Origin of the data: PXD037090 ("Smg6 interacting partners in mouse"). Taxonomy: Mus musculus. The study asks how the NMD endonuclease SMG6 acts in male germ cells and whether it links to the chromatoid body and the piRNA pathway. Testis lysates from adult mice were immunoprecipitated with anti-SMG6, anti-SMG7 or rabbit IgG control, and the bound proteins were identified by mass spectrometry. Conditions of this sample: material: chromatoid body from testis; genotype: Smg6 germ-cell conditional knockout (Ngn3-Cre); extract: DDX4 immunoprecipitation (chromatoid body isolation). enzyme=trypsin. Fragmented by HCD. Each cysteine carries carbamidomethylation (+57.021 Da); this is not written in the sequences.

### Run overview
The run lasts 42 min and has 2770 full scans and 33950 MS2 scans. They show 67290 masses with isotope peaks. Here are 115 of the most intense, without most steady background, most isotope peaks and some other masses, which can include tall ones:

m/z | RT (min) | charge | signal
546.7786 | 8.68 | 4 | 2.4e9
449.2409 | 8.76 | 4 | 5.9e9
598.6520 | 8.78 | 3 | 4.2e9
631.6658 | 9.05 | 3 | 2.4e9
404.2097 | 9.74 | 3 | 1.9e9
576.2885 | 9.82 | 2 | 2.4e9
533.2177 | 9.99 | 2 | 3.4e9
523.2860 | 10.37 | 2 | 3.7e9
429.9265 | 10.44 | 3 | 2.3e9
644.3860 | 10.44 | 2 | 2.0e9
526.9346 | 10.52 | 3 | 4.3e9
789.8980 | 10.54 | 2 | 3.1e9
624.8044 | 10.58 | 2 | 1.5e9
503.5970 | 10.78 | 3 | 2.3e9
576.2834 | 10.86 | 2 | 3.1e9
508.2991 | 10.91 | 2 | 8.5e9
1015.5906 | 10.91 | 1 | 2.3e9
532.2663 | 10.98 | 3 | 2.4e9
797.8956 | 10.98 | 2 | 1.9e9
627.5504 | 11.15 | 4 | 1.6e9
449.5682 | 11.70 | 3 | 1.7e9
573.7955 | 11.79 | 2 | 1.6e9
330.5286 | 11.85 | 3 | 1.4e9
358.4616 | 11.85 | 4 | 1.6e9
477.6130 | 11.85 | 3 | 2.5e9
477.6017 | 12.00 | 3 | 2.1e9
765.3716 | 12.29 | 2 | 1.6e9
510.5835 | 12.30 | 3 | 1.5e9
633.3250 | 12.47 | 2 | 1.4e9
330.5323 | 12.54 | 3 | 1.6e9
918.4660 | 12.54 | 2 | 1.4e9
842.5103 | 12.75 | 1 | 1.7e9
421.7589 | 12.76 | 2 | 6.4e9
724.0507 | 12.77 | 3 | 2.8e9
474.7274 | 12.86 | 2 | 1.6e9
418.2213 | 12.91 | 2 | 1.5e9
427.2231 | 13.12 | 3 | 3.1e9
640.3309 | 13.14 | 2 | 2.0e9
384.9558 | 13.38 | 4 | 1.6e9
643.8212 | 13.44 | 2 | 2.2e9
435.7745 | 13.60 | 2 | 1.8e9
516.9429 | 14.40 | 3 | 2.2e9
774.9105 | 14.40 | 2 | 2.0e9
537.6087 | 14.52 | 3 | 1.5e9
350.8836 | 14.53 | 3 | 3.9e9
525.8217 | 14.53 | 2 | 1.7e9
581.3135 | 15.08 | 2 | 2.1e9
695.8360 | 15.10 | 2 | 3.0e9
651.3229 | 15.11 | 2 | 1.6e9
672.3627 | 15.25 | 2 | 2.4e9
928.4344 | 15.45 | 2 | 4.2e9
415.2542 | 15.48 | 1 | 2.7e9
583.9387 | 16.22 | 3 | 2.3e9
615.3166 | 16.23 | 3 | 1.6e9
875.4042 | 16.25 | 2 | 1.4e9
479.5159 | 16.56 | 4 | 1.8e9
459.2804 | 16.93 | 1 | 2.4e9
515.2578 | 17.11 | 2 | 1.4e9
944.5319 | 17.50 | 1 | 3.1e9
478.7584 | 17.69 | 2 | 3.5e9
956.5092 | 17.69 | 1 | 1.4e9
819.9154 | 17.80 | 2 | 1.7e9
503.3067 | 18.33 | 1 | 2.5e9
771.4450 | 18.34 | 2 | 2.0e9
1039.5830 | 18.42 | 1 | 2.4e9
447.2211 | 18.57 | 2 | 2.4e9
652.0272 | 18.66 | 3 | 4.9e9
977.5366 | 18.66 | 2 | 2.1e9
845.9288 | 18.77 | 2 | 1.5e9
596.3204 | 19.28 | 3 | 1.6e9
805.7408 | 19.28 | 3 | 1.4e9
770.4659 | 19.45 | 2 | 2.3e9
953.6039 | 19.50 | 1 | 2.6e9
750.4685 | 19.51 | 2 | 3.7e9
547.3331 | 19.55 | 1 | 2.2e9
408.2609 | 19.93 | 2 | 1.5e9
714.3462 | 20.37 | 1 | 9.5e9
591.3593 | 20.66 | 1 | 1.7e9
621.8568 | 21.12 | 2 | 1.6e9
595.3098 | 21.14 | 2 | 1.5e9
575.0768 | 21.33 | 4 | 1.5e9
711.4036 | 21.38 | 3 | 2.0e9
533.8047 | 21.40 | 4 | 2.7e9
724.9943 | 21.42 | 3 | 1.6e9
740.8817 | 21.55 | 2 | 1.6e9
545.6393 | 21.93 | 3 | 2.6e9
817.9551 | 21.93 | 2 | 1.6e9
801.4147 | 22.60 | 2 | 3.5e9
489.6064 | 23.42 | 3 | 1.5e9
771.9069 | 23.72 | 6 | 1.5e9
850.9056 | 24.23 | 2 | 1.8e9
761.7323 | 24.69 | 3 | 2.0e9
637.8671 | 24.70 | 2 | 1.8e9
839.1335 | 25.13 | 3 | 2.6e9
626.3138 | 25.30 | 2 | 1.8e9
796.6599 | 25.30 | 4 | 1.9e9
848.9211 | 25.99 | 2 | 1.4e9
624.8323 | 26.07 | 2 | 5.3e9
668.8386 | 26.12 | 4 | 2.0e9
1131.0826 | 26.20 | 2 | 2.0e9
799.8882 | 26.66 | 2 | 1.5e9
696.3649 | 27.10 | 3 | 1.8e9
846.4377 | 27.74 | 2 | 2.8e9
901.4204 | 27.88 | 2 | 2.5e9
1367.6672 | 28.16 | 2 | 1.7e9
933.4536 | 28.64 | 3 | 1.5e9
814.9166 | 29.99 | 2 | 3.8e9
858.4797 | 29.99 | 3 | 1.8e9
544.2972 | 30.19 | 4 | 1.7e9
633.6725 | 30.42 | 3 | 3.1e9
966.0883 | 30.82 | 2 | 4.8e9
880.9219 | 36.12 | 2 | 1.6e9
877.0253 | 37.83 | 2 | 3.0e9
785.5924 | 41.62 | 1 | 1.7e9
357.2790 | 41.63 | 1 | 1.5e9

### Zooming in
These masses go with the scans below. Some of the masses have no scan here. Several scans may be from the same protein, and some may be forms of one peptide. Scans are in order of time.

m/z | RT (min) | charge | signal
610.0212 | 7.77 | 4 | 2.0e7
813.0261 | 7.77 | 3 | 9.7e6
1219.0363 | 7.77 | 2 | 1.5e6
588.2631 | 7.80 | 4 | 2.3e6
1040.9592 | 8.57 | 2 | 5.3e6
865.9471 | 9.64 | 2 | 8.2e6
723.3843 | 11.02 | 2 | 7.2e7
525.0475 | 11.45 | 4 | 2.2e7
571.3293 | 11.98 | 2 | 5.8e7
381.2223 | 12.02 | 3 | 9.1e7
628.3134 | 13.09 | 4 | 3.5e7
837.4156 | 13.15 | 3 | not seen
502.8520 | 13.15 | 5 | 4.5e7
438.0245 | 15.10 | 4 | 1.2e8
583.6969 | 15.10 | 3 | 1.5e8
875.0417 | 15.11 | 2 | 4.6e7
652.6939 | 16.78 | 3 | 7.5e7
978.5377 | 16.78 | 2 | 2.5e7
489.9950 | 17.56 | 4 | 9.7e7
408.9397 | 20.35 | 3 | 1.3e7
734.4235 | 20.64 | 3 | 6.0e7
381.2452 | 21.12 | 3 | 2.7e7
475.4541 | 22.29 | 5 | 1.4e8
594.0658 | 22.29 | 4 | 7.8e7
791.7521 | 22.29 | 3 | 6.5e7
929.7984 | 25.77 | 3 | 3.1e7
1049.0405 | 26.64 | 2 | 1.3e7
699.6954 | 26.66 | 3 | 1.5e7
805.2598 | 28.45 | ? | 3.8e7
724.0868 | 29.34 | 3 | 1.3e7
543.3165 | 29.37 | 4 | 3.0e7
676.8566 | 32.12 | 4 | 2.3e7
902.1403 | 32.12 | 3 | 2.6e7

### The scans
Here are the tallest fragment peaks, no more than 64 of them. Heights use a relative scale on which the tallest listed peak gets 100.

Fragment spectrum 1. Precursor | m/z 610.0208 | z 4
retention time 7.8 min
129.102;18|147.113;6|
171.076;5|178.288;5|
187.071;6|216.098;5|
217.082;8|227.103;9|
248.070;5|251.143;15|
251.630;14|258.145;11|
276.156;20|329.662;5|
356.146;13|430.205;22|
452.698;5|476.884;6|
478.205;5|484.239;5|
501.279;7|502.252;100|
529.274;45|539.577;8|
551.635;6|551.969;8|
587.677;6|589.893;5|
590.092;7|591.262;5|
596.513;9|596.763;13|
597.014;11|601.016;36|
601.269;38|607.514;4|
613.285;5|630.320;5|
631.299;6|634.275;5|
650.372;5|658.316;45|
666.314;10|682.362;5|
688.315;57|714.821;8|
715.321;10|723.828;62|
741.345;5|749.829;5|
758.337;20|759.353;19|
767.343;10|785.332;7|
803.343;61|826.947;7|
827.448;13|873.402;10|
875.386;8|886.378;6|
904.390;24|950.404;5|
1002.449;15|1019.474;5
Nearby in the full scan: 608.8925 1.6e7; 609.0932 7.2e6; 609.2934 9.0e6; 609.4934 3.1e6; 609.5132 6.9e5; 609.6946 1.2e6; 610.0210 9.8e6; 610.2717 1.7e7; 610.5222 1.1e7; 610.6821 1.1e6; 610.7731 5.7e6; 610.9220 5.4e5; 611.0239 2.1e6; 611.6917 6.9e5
Annotation: y1-H2O = 129.102, y1 = 147.113, int. DA = 187.071, int. TN = 216.098, int. TD = 217.082, int. EP = 227.103, y4++ = 251.630, y2-H2O = 258.145, y2 = 276.156, b6++ = 329.662, int. EPE = 356.146, b4 = 430.205, y8++ = 452.698, y4-H2O = 484.239, a5 = 501.279, y4 = 502.252, b5 = 529.274, y5-H2O = 613.285, a6 = 630.320, y5 = 631.299, b6 = 658.316, b12++ = 666.314, y6 = 688.315, b13-H2O++ = 714.821, b13-NH3++ = 715.321, b13++ = 723.828, b14-H2O++ = 758.337, b14++ = 767.343, y7-H2O = 785.332, y7 = 803.343, b8 = 873.402, b16++ = 875.386, y8-H2O = 886.378, y8 = 904.390, b9 = 1002.449
Plausible peptides:
  SRDAVETNEKSNDSTDGEPEEK	firm

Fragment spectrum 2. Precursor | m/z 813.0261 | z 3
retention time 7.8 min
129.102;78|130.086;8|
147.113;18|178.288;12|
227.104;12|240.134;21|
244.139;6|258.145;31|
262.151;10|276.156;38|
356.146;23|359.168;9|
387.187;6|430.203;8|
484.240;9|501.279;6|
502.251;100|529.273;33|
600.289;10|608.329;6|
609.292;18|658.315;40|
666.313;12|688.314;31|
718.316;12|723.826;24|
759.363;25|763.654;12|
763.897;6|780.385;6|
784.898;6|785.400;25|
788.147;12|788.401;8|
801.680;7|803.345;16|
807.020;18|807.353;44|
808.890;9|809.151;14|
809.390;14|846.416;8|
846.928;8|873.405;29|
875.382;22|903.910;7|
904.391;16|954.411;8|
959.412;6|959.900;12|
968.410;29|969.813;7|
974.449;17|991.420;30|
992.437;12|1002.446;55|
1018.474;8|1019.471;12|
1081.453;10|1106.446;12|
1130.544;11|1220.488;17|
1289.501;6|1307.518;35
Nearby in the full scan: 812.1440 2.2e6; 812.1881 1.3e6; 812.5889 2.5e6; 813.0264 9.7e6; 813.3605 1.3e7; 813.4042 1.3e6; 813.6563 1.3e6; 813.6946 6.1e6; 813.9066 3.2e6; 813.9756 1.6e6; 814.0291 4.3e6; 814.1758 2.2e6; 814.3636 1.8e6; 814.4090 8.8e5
The same neutral mass as scan 1, in a different charge state and at about the same time. Shared peaks include scan 1's b13++, b16++, y1, y2, y4, y6, y7 and y8.
Annotation: y1-H2O = 129.102, y1-NH3 = 130.086, y1 = 147.113, int. EP = 227.104, b2 = 244.139, y2-H2O = 258.145, y2 = 276.156, int. EPE = 356.146, b3 = 359.168, y3-H2O = 387.187, b4 = 430.203, y4-H2O = 484.240, a5 = 501.279, y4 = 502.251, b5 = 529.273, b11-H2O++ = 600.289, b11++ = 609.292, b6 = 658.315, b12++ = 666.313, y6 = 688.314, y13++ = 718.316, b13++ = 723.826, b7 = 759.363, y7 = 803.345, precursor-H2O+++ = 807.020, precursor-NH3+++ = 807.353, b8 = 873.405, b16++ = 875.382, y8 = 904.391, b18-H2O++ = 959.412, b18-NH3++ = 959.900, b18++ = 968.410, a9 = 974.449, y9 = 991.420, b9 = 1002.446, b20++ = 1081.453, y10 = 1106.446, b10 = 1130.544, y11 = 1220.488, y12-H2O = 1289.501, y12 = 1307.518
Plausible peptides:
  SRDAVETNEKSNDSTDGEPEEK	firm

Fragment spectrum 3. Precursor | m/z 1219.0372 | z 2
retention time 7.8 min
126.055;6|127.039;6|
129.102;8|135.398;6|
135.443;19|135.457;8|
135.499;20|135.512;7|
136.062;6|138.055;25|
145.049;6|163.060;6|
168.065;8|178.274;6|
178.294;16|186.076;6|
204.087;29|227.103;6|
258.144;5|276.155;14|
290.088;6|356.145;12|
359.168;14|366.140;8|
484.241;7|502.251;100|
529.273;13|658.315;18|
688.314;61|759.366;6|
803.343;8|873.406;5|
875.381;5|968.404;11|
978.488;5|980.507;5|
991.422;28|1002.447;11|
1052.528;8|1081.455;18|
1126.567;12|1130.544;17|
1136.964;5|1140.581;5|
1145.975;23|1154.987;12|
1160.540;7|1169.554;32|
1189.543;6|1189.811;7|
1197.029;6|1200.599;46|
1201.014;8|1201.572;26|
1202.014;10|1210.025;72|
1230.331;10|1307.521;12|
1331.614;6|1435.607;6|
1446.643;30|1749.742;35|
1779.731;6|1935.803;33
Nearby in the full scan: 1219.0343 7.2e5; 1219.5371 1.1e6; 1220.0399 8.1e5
The same neutral mass as scan 2, at another charge and at about the same time. Recurring here: that scan's b18++, b20++, y2, y4, y6, y7, y9 and y12.
Annotation: y1-H2O = 129.102, int. EP = 227.103, y2-H2O = 258.144, y2 = 276.155, int. EPE = 356.145, b3 = 359.168, y4-H2O = 484.241, y4 = 502.251, b5 = 529.273, b6 = 658.315, y6 = 688.314, b7 = 759.366, y7 = 803.343, b8 = 873.406, b16++ = 875.381, b18++ = 968.404, y9 = 991.422, b9 = 1002.447, b20++ = 1081.455, b10 = 1130.544, b21-H2O++ = 1136.964, b21++ = 1145.975, precursor-H2O++ = 1210.025, y12 = 1307.521, b12 = 1331.614, y13 = 1435.607, b13 = 1446.643, b16 = 1749.742, y16 = 1779.731, b18 = 1935.803
Plausible peptides:
  SRDAVETNEKSNDSTDGEPEEK	firm

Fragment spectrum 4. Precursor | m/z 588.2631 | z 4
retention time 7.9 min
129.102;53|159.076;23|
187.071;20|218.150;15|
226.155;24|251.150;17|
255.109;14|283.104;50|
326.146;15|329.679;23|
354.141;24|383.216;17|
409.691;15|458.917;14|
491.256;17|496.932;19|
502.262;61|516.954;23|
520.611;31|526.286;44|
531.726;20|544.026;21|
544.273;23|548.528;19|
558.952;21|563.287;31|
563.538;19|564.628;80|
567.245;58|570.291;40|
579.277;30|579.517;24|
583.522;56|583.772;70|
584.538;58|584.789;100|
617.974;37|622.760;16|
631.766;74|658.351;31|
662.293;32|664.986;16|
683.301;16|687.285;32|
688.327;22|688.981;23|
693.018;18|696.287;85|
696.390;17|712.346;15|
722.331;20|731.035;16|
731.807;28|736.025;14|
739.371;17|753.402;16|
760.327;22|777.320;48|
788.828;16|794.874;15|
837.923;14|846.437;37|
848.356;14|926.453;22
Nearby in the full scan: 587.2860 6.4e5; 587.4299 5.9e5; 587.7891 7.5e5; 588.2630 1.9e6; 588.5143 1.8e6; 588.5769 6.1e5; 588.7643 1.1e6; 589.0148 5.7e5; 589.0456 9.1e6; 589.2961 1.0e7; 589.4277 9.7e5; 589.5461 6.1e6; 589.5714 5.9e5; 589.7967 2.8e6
Annotation: a2 = 159.076, b2 = 187.071, y5++ = 329.679, y4-NH3 = 544.273, y11++ = 631.766, y5 = 658.351, b13-H2O++ = 687.285, y18+++ = 688.981, b13++ = 696.287
Plausible peptides:
  DAVETNEKSNDSTDGEPEEKR	good

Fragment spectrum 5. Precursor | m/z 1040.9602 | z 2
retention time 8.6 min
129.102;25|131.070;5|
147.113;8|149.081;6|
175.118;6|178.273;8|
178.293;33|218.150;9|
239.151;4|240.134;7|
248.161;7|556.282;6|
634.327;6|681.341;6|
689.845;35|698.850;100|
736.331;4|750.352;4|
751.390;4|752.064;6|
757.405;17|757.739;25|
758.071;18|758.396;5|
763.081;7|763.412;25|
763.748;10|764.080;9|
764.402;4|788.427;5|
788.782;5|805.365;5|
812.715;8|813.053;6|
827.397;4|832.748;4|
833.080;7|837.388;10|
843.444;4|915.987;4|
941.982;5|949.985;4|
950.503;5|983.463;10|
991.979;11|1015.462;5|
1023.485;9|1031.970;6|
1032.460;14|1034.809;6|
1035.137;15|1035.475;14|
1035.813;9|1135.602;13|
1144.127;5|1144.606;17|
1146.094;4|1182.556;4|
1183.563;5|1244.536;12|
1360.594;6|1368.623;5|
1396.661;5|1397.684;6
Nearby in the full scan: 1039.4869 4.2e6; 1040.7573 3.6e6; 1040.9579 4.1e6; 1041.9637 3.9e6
Annotation: y1-H2O = 129.102, y1 = 147.113, y2 = 218.150, b13-H2O++ = 736.331, y8 = 750.352, y9 = 837.388, b8 = 1015.462, precursor-H2O++ = 1031.970, precursor-NH3++ = 1032.460, b10 = 1244.536
Plausible peptides:
  ITEEQREENDSGTGGMEAK	good

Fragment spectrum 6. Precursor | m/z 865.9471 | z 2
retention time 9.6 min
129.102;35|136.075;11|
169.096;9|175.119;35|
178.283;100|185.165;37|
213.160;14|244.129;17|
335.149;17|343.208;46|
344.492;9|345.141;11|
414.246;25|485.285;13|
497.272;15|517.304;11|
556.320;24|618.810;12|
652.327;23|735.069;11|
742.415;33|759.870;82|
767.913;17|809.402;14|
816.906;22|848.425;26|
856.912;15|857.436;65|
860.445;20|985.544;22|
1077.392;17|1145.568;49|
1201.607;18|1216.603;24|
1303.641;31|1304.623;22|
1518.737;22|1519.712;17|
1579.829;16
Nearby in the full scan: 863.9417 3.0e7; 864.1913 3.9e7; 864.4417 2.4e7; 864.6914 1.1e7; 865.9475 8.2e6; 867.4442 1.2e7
Annotation: int. AP = 169.096, y1 = 175.119, a2 = 185.165, b2 = 213.160, int. KD = 244.129, y3 = 343.208, y4 = 414.246, y5 = 485.285, b6-H2O = 497.272, y6 = 556.320, y13++ = 652.327, y8 = 742.415, y16++ = 759.870, y17++ = 809.402, y9 = 857.436, y10 = 985.544, y11 = 1145.568, y12 = 1216.603, y13 = 1303.641, y16 = 1518.737
Plausible peptides:
  LVSGASACKDSVAAAPAR	firm

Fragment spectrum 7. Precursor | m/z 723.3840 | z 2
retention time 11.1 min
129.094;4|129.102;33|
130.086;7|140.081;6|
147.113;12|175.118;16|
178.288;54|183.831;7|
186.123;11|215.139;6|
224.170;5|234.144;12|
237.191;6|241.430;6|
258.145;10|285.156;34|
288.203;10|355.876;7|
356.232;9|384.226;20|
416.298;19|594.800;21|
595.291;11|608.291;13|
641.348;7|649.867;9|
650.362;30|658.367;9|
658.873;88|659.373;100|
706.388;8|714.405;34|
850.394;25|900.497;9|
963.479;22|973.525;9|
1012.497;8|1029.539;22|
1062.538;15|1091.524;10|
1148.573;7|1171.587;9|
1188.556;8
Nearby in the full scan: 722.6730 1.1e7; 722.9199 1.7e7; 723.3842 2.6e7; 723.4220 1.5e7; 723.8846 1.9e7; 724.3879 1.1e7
Annotation: y1-H2O = 129.102, y1-NH3 = 130.086, y1 = 147.113, y2 = 234.144, b3 = 285.156, a4 = 356.232, b4 = 384.226, y6 = 608.291, y8 = 850.394, y9 = 963.479, y10 = 1062.538
Plausible peptides:
  VANVVINQTASDSK	firm

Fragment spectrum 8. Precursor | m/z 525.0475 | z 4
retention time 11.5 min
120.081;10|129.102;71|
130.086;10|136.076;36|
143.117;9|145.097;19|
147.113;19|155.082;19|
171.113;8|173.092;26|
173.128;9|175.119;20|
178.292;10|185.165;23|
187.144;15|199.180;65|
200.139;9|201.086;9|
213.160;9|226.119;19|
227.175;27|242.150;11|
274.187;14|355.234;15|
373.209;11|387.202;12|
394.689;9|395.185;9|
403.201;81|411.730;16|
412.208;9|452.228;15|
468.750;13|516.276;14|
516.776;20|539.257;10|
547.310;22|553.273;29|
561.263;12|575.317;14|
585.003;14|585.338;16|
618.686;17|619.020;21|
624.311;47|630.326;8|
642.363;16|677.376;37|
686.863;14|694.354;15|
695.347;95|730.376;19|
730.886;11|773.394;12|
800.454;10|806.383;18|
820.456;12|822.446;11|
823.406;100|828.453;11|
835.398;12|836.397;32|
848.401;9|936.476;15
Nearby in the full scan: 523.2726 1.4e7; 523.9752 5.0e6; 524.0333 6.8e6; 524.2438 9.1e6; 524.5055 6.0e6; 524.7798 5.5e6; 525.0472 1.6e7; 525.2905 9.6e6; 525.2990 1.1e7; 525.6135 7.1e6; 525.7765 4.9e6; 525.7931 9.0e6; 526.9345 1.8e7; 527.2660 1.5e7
Annotation: a2 = 145.097, b2-H2O = 155.082, b2 = 173.092, y1 = 175.119, b3-H2O = 226.119, y15+++ = 547.310, y5 = 575.317, y16+++ = 585.003, y16+++ isotope = 585.338, y17+++ = 618.686, y17+++ isotope = 619.020, y18+++ = 642.363, y12++ = 677.376, y7 = 800.454, y15++ = 820.456
Plausible peptides:
  ATATISAKPQITNPKAEVTR	good

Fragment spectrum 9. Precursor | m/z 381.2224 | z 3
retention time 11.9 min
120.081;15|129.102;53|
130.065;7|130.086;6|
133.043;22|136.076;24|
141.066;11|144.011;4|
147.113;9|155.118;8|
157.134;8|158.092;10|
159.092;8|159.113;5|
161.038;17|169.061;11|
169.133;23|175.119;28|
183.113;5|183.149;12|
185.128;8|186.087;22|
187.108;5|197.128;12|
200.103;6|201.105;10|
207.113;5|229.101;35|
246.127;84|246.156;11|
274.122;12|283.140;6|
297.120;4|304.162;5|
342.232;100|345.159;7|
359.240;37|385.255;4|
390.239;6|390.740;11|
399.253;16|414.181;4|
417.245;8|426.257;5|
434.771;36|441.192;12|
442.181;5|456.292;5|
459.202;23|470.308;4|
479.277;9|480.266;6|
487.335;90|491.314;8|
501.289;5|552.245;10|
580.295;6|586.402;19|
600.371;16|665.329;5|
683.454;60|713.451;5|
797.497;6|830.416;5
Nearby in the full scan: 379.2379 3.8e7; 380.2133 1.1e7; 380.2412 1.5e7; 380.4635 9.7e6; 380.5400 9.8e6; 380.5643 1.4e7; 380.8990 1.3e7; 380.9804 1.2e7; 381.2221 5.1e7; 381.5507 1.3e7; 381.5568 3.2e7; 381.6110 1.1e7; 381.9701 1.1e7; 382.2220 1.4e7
Annotation: a1 = 133.043, int. IA-CO = 157.134, y1-NH3 = 158.092, int. PV-CO = 169.133, y1 = 175.119, int. IA = 185.128, int. AN = 186.087, int. PV = 197.128, a2 = 246.127, y2 = 246.156, b2 = 274.122, int. ANP = 283.140, y6++ = 342.232, b3 = 345.159, y3 = 359.240, y7-NH3++ = 390.740, y7++ = 399.253, y8-NH3++ = 426.257, y8++ = 434.771, b4-H2O = 441.192, b4 = 459.202, y4-NH3 = 470.308, y4 = 487.335, y9++ = 491.314, y5 = 586.402, y6 = 683.454, y7 = 797.497
Plausible peptides:
  CIANPVKLAR	firm

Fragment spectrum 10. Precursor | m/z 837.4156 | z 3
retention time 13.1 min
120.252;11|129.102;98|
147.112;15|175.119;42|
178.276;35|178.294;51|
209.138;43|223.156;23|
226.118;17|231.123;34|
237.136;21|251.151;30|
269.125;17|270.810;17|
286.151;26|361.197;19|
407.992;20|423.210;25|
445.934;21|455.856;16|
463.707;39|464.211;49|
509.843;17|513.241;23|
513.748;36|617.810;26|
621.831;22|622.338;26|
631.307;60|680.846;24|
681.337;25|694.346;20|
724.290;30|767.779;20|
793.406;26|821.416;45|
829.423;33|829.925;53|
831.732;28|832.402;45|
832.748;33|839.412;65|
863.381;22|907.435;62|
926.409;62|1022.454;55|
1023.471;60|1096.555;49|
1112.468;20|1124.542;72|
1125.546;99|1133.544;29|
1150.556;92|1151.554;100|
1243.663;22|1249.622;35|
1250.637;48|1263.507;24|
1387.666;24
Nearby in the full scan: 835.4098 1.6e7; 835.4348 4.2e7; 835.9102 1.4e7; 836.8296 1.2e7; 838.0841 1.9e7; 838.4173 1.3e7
Annotation: y1 = 175.119, b2-NH3 = 269.125, b2 = 286.151, b3 = 423.210, b8++ = 463.707, b9++ = 513.241, b11++ = 631.307, b12++ = 680.846, precursor-NH3+++ = 831.732, y9 = 907.435, b8 = 926.409, y10 = 1022.454, a10 = 1096.555, b10 = 1124.542, b10 isotope = 1125.546, y11-NH3 = 1133.544, y11 = 1150.556, y11 isotope = 1151.554, y12 = 1249.622
Plausible peptides:
  ERHPGSFDVVHVKDANGNGFATR	good

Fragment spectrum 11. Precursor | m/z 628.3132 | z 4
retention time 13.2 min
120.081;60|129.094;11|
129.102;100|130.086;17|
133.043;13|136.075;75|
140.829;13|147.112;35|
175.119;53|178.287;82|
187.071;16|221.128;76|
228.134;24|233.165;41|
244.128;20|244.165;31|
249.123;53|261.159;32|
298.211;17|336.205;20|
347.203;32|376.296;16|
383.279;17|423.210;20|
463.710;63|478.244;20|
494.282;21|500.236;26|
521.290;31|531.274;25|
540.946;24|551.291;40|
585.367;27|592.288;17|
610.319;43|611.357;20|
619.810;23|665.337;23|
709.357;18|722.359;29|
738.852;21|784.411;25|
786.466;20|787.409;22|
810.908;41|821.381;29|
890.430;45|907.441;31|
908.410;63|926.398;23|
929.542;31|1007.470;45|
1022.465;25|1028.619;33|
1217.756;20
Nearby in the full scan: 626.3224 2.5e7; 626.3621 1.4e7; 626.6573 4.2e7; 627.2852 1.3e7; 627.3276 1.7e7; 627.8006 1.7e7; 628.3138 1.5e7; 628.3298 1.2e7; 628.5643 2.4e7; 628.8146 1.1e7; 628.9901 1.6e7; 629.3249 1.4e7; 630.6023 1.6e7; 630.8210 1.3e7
Same neutral mass as scan 10, at another charge and at about the same time. Recurring here: scan 10's b3, b8++, y1, y9 and y10.
Annotation: imm(F) = 120.081, y1 = 175.119, int. VVH = 336.205, y3 = 347.203, b3 = 423.210, b8++ = 463.710, y5 = 551.291, y6 = 665.337, y7 = 722.359, y15-NH3++ = 784.411, y9 = 907.441, b8-H2O = 908.410, b9-H2O = 1007.470, y10 = 1022.465
Plausible peptides:
  ERHPGSFDVVHVKDANGNGFATR	good

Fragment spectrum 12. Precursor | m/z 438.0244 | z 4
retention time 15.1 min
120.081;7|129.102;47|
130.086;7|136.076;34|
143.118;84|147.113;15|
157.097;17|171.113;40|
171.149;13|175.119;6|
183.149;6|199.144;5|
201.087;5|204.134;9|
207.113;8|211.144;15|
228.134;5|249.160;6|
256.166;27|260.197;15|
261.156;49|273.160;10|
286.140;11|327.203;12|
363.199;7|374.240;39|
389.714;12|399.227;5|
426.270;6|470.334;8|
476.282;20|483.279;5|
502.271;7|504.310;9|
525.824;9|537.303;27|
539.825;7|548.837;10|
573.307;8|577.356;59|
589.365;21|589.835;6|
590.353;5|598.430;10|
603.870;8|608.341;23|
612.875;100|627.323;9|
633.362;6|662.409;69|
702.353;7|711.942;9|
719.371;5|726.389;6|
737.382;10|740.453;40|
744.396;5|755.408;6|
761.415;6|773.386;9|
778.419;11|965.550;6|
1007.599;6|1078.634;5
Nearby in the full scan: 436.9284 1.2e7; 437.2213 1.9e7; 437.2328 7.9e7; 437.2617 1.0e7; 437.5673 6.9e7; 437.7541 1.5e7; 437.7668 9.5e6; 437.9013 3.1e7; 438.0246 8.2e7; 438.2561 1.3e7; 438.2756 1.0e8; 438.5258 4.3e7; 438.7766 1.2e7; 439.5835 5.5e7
Annotation: y1-H2O = 129.102, y1-NH3 = 130.086, a2 = 143.118, y1 = 147.113, int. VG = 157.097, b2 = 171.113, int. VV-CO = 171.149, int. PI-CO = 183.149, int. VV = 199.144, int. PI = 211.144, int. VAG = 228.134, int. VVG = 256.166, y2 = 260.197, b4 = 327.203, b5 = 426.270, y4 = 470.334, y11++ = 577.356, y5 = 598.430, y12-H2O++ = 603.870, y12++ = 612.875, y13++ = 662.409, y14++ = 711.942, y15++ = 740.453
Plausible peptides:
  AVVGVVAGGGRIDKPILK	firm
Probably co-isolated: MKEIAEAYLGGK (3+, m/z 437.23): y2 = 204.134, y3 = 261.156, y4 = 374.240, b4 = 502.271, y5 = 537.303, b5 = 573.307, y6 = 608.341, b6 = 702.353, y7 = 737.382, b7 = 773.386

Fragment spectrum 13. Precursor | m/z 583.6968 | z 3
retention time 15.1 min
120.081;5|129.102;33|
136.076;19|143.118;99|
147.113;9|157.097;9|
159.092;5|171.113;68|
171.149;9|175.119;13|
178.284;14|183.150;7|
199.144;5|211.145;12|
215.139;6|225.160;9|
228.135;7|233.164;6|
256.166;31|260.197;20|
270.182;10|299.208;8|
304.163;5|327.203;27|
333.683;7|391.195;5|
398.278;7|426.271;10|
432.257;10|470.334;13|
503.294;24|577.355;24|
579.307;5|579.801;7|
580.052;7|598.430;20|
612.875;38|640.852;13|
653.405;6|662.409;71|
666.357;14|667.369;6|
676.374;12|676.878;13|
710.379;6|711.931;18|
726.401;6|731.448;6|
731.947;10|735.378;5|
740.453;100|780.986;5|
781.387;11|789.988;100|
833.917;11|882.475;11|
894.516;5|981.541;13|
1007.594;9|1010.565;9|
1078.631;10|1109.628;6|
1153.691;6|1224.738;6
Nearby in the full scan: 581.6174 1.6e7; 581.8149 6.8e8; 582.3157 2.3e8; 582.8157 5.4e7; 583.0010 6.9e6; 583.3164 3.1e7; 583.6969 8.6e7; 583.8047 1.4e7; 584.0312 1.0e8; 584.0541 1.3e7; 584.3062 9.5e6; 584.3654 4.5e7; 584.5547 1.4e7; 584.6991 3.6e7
Same neutral mass as scan 12, in a different charge state and at about the same time. Recurring here: that scan's y1, y2, y4, y5, y11++, y12++, y13++ and y15++.
Annotation: y1-H2O = 129.102, a2 = 143.118, y1 = 147.113, int. VG = 157.097, b2 = 171.113, int. VV-CO = 171.149, int. PI-CO = 183.150, int. VV = 199.144, int. PI = 211.145, int. VAG = 228.135, int. VVG = 256.166, y2 = 260.197, b3 = 270.182, a4 = 299.208, b4 = 327.203, a5 = 398.278, b5 = 426.271, y4 = 470.334, y11++ = 577.355, y5 = 598.430, y12++ = 612.875, b8 = 653.405, y13++ = 662.409, y15-H2O++ = 731.448, y15-NH3++ = 731.947, y15++ = 740.453, y16-H2O++ = 780.986, y16++ = 789.988, y12 = 1224.738
Plausible peptides:
  AVVGVVAGGGRIDKPILK	firm

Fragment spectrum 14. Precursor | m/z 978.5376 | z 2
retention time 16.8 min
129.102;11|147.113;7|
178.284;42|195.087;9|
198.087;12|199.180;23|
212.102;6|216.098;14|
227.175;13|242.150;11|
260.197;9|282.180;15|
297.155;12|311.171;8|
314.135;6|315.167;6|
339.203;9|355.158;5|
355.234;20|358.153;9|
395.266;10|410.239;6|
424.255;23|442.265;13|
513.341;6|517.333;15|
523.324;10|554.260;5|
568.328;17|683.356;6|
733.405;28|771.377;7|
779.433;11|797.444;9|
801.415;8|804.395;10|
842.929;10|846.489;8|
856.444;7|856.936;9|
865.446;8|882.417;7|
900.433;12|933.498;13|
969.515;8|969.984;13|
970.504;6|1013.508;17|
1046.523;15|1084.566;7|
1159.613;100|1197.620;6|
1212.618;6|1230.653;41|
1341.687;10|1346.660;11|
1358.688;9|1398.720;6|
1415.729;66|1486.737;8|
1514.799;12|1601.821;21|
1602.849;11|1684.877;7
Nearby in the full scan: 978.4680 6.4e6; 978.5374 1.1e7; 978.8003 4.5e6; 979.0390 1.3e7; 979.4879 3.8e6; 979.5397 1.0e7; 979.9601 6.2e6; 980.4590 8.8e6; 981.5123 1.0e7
Annotation: y1-H2O = 129.102, y1 = 147.113, int. QS-H2O = 198.087, a2 = 199.180, int. QS = 216.098, b2 = 227.175, int. LQ = 242.150, y2 = 260.197, int. QAP = 297.155, int. PES = 314.135, int. QSV = 315.167, b3 = 355.234, b4-H2O = 424.255, b4 = 442.265, y4 = 517.333, b5-H2O = 523.324, y6 = 733.405, b8-H2O = 779.433, b8 = 797.444, y15++ = 801.415, y7 = 846.489, y16-H2O++ = 856.444, y16-NH3++ = 856.936, y16++ = 865.446, precursor-H2O++ = 969.515, y10 = 1159.613, y11 = 1230.653, y12-NH3 = 1341.687, y13-NH3 = 1398.720, y13 = 1415.729, y14 = 1514.799, y15 = 1601.821
Plausible peptides:
  LLQSVGQAPESISEKELK	firm

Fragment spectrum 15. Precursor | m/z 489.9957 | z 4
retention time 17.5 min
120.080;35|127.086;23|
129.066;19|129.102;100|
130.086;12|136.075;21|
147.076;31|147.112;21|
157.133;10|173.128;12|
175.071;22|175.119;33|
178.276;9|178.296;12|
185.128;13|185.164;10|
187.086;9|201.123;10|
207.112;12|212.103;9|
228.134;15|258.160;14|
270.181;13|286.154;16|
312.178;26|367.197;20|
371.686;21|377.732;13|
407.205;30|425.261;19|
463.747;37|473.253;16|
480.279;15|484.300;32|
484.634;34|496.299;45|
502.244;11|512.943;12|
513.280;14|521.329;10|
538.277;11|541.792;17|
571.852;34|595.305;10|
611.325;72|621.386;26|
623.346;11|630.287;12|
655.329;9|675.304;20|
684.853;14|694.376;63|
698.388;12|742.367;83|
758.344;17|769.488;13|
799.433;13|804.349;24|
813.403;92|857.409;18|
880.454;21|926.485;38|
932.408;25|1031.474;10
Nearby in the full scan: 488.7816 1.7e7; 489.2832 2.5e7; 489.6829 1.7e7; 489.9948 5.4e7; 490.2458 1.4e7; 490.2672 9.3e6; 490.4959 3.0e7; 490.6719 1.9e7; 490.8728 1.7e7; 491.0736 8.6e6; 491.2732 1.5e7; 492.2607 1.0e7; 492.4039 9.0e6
Annotation: int. AG = 129.066, a2 = 147.076, int. LA-CO = 157.133, b2 = 175.071, y1 = 175.119, int. LA = 185.128, int. AGV = 228.134, int. GVL = 270.181, y2 = 312.178, y6++ = 371.686, y7++ = 407.205, y3 = 425.261, y8++ = 463.747, y4 = 496.299, y9++ = 513.280, y10++ = 541.792, y5 = 611.325, b6 = 675.304, y6 = 742.367, b15-NH3++ = 758.344, b7 = 804.349, y7 = 813.403, y8 = 926.485, b9 = 932.408, b10 = 1031.474
Plausible peptides:
  SSSREQEAGVLAMDALHR	firm

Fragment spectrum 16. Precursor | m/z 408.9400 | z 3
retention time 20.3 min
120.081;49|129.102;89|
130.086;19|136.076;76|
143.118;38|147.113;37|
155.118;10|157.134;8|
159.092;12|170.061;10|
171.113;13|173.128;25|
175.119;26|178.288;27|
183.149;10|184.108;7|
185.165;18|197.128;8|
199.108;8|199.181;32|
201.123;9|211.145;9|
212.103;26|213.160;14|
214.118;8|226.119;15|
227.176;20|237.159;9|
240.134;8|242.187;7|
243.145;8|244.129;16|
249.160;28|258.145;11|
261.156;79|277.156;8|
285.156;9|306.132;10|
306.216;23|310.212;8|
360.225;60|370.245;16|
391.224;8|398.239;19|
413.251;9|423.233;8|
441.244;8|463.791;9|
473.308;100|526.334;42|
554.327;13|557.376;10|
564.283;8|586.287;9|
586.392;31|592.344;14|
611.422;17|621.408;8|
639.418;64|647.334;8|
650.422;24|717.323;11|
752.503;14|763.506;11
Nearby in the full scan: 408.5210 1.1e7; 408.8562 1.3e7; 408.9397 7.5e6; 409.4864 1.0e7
Annotation: y1-H2O = 129.102, y1-NH3 = 130.086, y1 = 147.113, y4++ = 237.159, b2 = 242.187, y2-H2O = 243.145, y2-NH3 = 244.129, y2 = 261.156, int. GLGG = 285.156, y3 = 360.225, y4 = 473.308, b6 = 526.334, y5 = 586.392, a7 = 611.422, b7-H2O = 621.408, b7 = 639.418, b8 = 752.503
Plausible peptides:
  LKGLGGLILVNK	firm

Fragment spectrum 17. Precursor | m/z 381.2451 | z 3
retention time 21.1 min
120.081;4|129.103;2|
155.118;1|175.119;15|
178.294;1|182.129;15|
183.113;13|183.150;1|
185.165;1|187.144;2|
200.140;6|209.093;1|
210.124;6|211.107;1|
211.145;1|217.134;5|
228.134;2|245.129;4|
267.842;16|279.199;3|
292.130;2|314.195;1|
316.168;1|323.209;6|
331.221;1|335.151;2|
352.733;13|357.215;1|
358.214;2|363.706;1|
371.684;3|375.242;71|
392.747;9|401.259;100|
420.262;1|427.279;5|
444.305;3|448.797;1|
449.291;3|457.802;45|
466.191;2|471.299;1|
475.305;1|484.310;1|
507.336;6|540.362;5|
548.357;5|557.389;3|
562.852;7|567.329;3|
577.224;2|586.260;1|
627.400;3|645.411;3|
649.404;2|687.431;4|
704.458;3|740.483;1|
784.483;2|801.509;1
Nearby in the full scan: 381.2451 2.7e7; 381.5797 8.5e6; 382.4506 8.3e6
Annotation: imm(F) = 120.081, y1 = 175.119, int. LP-CO = 183.150, a2 = 200.140, b2-H2O = 210.124, b2-NH3 = 211.107, int. LP = 211.145, int. PF-CO = 217.134, b2 = 228.134, int. PF = 245.129, y6+++ = 267.842, y4++ = 279.199, y2-NH3 = 314.195, b3-H2O = 323.209, y2 = 331.221, y5++ = 352.733, int. LPF = 358.214, precursor-H2O+++ = 375.242, y6-NH3++ = 392.747, y6++ = 401.259, b4-H2O = 420.262, y3-NH3 = 427.279, y3 = 444.305, y7-NH3++ = 449.291, y7++ = 457.802, int. LPFL = 471.299, b8-H2O++ = 475.305, b8++ = 484.310, y8++ = 507.336, y4-NH3 = 540.362, y4 = 557.389, b5-H2O = 567.329, int. PFLLR = 627.400, y5-NH3 = 687.431, y5 = 704.458, y6-NH3 = 784.483, y6 = 801.509
Plausible peptides:
  QVLPFLLRR	firm

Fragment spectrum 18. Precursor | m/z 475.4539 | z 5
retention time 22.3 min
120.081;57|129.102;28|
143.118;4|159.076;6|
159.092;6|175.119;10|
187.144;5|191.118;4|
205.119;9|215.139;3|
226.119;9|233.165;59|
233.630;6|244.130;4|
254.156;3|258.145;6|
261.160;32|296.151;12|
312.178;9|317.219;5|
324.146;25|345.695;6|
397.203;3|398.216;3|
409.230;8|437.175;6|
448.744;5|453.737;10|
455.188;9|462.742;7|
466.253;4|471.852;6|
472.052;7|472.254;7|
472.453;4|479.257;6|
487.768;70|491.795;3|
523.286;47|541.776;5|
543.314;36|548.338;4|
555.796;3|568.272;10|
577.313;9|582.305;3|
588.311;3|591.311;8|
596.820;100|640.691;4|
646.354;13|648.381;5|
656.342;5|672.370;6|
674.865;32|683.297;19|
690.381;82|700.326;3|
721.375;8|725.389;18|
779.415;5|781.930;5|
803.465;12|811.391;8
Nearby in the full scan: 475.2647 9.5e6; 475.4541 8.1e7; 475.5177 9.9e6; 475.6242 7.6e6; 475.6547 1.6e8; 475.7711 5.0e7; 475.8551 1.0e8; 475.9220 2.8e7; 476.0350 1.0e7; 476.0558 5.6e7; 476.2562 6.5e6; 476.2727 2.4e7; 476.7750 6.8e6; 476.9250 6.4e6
Annotation: imm(F) = 120.081, int. TG = 159.076, imm(W) = 159.092, y1 = 175.119, int. LT-CO = 187.144, y3++ = 205.119, int. LT = 215.139, int. AGP = 226.119, y4++ = 233.630, int. DK = 244.130, int. TGV = 258.145, a2 = 296.151, y2 = 312.178, b2 = 324.146, y11+++ = 398.216, y3 = 409.230, b3-H2O = 437.175, b7-H2O++ = 453.737, b3 = 455.188, b7++ = 462.742, y4 = 466.253, precursor-H2O^5 = 471.852, precursor-NH3^5 = 472.052, precursor-NH3^5 isotope = 472.254, precursor-NH3^5 2nd isotope = 472.453, y9-NH3++ = 479.257, y9++ = 487.768, y10++ = 523.286, b9++ = 541.776, b4 = 568.272, b10-H2O++ = 582.305, y11-NH3++ = 588.311, b10++ = 591.311, y11++ = 596.820, y12++ = 646.354, y13++ = 674.865, b5 = 683.297, y7 = 721.375, y14++ = 725.389, y15++ = 781.930, b6 = 811.391
Plausible peptides:
  HWMLDKLTGVFAPRPSAGPHR	firm
Probably co-isolated: FLFPEGIK (2+, m/z 475.77): b2 = 261.160, y3 = 317.219, y5 = 543.314, y6 = 690.381, y7 = 803.465

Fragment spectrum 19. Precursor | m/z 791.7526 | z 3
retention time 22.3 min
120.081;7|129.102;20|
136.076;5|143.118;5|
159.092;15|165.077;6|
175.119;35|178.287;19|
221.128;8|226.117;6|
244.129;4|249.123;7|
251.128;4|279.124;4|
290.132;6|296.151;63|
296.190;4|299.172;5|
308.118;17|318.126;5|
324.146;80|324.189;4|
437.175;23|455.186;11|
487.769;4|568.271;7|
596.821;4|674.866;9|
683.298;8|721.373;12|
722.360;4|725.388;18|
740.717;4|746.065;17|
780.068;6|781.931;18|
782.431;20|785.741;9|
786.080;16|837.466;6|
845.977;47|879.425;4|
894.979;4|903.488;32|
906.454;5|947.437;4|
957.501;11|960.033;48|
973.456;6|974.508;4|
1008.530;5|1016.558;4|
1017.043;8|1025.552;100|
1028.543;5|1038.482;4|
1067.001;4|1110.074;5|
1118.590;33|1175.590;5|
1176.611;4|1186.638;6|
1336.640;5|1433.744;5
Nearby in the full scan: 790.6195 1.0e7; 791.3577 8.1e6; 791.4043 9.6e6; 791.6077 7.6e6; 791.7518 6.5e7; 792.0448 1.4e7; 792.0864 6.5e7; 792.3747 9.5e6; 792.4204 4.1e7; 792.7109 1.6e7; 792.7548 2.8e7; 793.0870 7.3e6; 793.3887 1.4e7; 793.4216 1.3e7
The same neutral mass as scan 18, at another charge and at about the same time. The peaks in common include scan 18's b5, y1, y7, y9++, y11++, y13++, y14++ and y15++.
Annotation: imm(F) = 120.081, imm(W) = 159.092, y1 = 175.119, int. AGP = 226.117, int. DK = 244.129, int. WM-CO = 290.132, a2 = 296.151, int. WM = 318.126, b2 = 324.146, b3-H2O = 437.175, b3 = 455.186, y9++ = 487.769, b4 = 568.271, y11++ = 596.821, y13++ = 674.866, b5 = 683.298, y7 = 721.373, y14++ = 725.388, y20+++ = 746.065, y15++ = 781.931, y15++ isotope = 782.431, precursor-H2O+++ = 785.741, precursor-NH3+++ = 786.080, y16-NH3++ = 837.466, y16++ = 845.977, y17-NH3++ = 894.979, y17++ = 903.488, y9-NH3 = 957.501, y18++ = 960.033, y19-NH3++ = 1017.043, y19++ = 1025.552, y10-NH3 = 1028.543, y20-NH3++ = 1110.074, y20++ = 1118.590
Plausible peptides:
  HWMLDKLTGVFAPRPSAGPHR	firm

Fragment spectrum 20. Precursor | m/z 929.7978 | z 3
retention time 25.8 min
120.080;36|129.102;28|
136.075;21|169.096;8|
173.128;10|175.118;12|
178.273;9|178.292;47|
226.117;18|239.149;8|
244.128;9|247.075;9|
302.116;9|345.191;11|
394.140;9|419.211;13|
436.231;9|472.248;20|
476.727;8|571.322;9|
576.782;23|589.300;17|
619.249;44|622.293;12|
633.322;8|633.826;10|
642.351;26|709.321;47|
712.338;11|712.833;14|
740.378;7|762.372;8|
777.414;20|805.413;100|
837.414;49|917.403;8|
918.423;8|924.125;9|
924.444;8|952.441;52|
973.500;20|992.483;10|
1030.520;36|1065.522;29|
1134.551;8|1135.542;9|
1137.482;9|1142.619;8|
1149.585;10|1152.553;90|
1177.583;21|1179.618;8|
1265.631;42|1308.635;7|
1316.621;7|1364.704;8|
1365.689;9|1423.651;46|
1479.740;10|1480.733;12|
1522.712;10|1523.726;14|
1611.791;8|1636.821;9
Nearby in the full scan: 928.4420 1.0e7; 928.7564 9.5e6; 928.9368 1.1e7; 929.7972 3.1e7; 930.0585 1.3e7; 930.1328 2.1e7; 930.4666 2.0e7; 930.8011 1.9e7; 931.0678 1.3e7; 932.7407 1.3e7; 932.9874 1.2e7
Annotation: b2-NH3++ = 120.080, imm(Y) = 136.075, int. PA = 169.096, y1 = 175.118, int. PAG = 226.117, b2-NH3 = 239.149, int. DK = 244.128, int. MD = 247.075, int. FMD = 394.140, y7++ = 419.211, y3 = 436.231, b4 = 472.248, y8++ = 476.727, b5 = 571.322, y10++ = 576.782, b11++ = 589.300, int. PAGFMD = 619.249, y5 = 622.293, y11++ = 633.322, y11++ isotope = 633.826, b6 = 642.351, y6 = 709.321, b13++ = 712.338, b13++ isotope = 712.833, y13++ = 740.378, b7 = 805.413, y7 = 837.414, precursor-NH3+++ = 924.125, y8 = 952.441, b9 = 973.500, b10 = 1030.520, y9 = 1065.522, y10-H2O = 1134.551, y10-NH3 = 1135.542, y10 = 1152.553, b11 = 1177.583, y11 = 1265.631, b12 = 1308.635, y12 = 1364.704, b13 = 1423.651, y13 = 1479.740, y13 isotope = 1480.733, b14 = 1522.712, b14 isotope = 1523.726
Plausible peptides:
  VRTDVAYPAGFMDVISIDKSGENFR	firm

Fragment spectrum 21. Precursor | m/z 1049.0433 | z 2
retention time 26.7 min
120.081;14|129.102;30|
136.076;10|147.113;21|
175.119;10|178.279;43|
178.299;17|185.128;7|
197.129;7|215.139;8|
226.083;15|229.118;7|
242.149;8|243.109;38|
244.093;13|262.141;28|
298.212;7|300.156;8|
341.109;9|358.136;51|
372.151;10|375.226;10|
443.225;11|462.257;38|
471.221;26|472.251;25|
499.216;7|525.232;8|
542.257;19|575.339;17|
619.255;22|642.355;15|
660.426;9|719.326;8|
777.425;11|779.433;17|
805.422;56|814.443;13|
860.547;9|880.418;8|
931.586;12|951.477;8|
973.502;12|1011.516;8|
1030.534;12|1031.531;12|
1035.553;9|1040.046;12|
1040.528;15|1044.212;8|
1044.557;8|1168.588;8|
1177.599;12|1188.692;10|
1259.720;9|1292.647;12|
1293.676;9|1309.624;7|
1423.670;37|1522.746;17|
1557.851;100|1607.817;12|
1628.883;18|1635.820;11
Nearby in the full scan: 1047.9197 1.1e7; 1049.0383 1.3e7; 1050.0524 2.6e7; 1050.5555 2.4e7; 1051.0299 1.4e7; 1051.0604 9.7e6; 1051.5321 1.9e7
Compared with scan 20, the neutral mass is about 690.30 Da lighter. The peaks in common include that scan's b4, b6, b7, b9, b10, b11 and b13. Shifted by that mass: scan 20's y7 to 147.113 (y1 here), y8 to 262.141 (y2 here), y9 to 375.226 (y3 here), y10 to 462.257 (y4 here), y11 to 575.339 (y5 here).
Annotation: imm(F) = 120.081, y1-H2O = 129.102, imm(Y) = 136.076, y1 = 147.113, y2 = 262.141, y3 = 375.226, y4 = 462.257, b4 = 472.251, y5 = 575.339, int. PAGFMD = 619.255, b6 = 642.355, a7 = 777.425, b7 = 805.422, b9 = 973.502, b10 = 1030.534, b10 isotope = 1031.531, precursor-H2O++ = 1040.046, precursor-NH3++ = 1040.528, b11 = 1177.599, y12 = 1292.647, b13 = 1423.670, b14 = 1522.746, y15-H2O = 1607.817, b15 = 1635.820
Plausible peptides:
  VRTDVAYPAGFMDVISIDK	firm

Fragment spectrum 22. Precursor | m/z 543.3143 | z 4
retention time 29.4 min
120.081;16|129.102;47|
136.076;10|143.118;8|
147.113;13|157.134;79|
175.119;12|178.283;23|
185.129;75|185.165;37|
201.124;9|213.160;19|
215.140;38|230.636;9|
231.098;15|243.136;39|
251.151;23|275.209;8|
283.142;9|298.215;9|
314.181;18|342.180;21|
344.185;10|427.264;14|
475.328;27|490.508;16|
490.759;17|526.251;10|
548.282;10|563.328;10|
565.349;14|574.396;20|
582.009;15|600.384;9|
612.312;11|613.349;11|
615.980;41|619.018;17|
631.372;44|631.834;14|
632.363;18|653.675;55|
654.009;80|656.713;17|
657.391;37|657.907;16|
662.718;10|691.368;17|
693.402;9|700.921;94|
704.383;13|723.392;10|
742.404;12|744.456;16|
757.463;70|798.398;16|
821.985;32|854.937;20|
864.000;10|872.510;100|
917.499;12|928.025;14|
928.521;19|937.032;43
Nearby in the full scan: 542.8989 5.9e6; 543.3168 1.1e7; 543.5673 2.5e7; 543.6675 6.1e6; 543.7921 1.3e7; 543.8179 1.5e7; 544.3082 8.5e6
Annotation: y1-H2O = 129.102, y1 = 147.113, a2 = 157.134, b2 = 185.129, int. LV-CO = 185.165, int. LS = 201.124, int. LV = 213.160, int. LE-CO = 215.140, int. ET = 231.098, int. LE = 243.136, y2 = 275.209, b3 = 298.215, int. LET = 344.185, b4 = 427.264, y4 = 475.328, y5 = 574.396, y15+++ = 582.009, y10++ = 600.384, y17+++ = 662.718, y12++ = 700.921, b13++ = 742.404, y13++ = 757.463, y14++ = 821.985, y15-NH3++ = 864.000, y15++ = 872.510, y16-H2O++ = 928.025, y16-NH3++ = 928.521, y16++ = 937.032
Plausible peptides:
  IALETELSNIRNELVSLKK	good

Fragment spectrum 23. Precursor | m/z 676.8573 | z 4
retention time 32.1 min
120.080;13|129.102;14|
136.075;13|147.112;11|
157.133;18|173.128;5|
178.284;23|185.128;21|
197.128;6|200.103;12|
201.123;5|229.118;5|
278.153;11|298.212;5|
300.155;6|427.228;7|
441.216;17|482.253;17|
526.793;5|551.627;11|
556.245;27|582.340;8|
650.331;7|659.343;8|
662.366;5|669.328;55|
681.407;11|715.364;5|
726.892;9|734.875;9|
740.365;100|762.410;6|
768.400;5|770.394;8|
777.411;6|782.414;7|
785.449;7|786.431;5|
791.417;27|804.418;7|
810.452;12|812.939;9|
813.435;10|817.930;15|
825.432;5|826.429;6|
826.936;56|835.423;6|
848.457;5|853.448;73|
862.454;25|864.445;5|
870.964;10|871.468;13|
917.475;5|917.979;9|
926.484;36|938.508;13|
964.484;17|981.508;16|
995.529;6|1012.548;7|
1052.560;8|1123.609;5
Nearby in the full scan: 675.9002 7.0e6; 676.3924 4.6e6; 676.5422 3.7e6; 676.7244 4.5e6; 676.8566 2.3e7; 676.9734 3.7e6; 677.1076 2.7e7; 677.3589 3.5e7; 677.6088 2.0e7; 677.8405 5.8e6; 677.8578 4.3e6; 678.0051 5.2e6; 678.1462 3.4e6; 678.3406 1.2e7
Annotation: imm(F) = 120.080, y1-H2O = 129.102, imm(Y) = 136.075, y1 = 147.112, a2 = 157.133, int. TV-CO = 173.128, b2 = 185.128, int. AQ = 200.103, int. TV = 201.123, int. VE = 229.118, y2 = 278.153, b3 = 298.212, int. ALD = 300.155, y7++ = 427.228, y3 = 441.216, y8-H2O++ = 482.253, b15+++ = 551.627, y4 = 556.245, b5 = 582.340, y5 = 669.328, b6 = 681.407, b13++ = 726.892, y6 = 740.365, b14-H2O++ = 782.414, b14++ = 791.417, b7 = 810.452, b15-H2O++ = 817.930, b15++ = 826.936, y7 = 853.448, b16++ = 862.454, y23+++ = 864.445, b17-H2O++ = 917.475, b17-H2O++ isotope = 917.979, b17++ = 926.484, b8 = 938.508, y8-NH3 = 964.484, y8 = 981.508, b9 = 995.529
Plausible peptides:
  LALFHVEQGKTVEEAAQLALDYMK	firm

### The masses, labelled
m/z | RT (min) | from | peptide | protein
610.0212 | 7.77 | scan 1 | SRDAVETNEKSNDSTDGEPEEK | Btaf1
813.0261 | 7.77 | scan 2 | SRDAVETNEKSNDSTDGEPEEK | Btaf1
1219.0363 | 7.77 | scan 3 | SRDAVETNEKSNDSTDGEPEEK | Btaf1
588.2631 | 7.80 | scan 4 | DAVETNEKSNDSTDGEPEEKR | Btaf1
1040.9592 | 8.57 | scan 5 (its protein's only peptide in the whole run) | ITEEQREENDSGTGGMEAK | Syne2 (rests on one peptide)
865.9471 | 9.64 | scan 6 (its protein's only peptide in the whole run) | LVSGASACKDSVAAAPAR | Hook1 (rests on one peptide)
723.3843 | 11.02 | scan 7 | VANVVINQTASDSK | Btaf1
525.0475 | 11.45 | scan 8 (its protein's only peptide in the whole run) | ATATISAKPQITNPKAEVTR | Wbp11 (rests on one peptide)
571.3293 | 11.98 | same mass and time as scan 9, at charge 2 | CIANPVKLAR | Asrgl1
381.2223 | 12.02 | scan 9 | CIANPVKLAR | Asrgl1
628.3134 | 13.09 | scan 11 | ERHPGSFDVVHVKDANGNGFATR | Rps4l
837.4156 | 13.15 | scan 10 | ERHPGSFDVVHVKDANGNGFATR | Rps4l
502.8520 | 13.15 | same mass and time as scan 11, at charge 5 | ERHPGSFDVVHVKDANGNGFATR | Rps4l
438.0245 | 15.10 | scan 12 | AVVGVVAGGGRIDKPILK | Rpl8
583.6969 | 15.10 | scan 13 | AVVGVVAGGGRIDKPILK | Rpl8
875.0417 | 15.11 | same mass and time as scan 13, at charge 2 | AVVGVVAGGGRIDKPILK | Rpl8
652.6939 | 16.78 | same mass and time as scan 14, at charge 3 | LLQSVGQAPESISEKELK | Nae1
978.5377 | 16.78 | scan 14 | LLQSVGQAPESISEKELK | Nae1
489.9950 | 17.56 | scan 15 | SSSREQEAGVLAMDALHR | Btaf1
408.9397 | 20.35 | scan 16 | LKGLGGLILVNK | Asrgl1
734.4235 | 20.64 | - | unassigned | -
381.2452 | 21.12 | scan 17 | QVLPFLLRR | Btaf1
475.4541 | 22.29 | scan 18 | HWMLDKLTGVFAPRPSAGPHR | Rps4l
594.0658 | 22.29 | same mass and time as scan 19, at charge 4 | HWMLDKLTGVFAPRPSAGPHR | Rps4l
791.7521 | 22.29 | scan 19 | HWMLDKLTGVFAPRPSAGPHR | Rps4l
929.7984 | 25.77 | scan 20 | VRTDVAYPAGFMDVISIDKSGENFR | Rps4l
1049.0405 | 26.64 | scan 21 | VRTDVAYPAGFMDVISIDK | Rps4l
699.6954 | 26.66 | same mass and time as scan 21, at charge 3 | VRTDVAYPAGFMDVISIDK | Rps4l
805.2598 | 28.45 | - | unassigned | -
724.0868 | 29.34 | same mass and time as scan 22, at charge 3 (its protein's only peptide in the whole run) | IALETELSNIRNELVSLKK | Sycp1 (rests on one peptide)
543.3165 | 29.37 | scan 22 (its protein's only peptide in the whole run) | IALETELSNIRNELVSLKK | Sycp1 (rests on one peptide)
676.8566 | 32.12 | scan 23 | LALFHVEQGKTVEEAAQLALDYMK | Asrgl1
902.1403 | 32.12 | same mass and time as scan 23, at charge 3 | LALFHVEQGKTVEEAAQLALDYMK | Asrgl1

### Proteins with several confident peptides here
- Scans 1, 2, 3, 4, 7, 15 and 17: 5 peptides of B-TFIID TATA-box binding protein associated factor 1 (Btaf1, E9QAE3). These scans cover residues 223-245, 248-261 and 1476-1502 of its 1848 residues.
- Scans 9, 16 and 23: 3 peptides of Isoaspartyl peptidase/L-asparaginase (Asrgl1, Q8C0M9). These scans cover residues 114-123, 250-273 and 276-287 of its 326 residues.
- Scans 10, 11, 18, 19, 20 and 21: 4 peptides of 40S ribosomal protein S4 (Rps4l, Q3V1Z5). These scans cover residues 17-37, 76-100 and 199-221 of its 262 residues.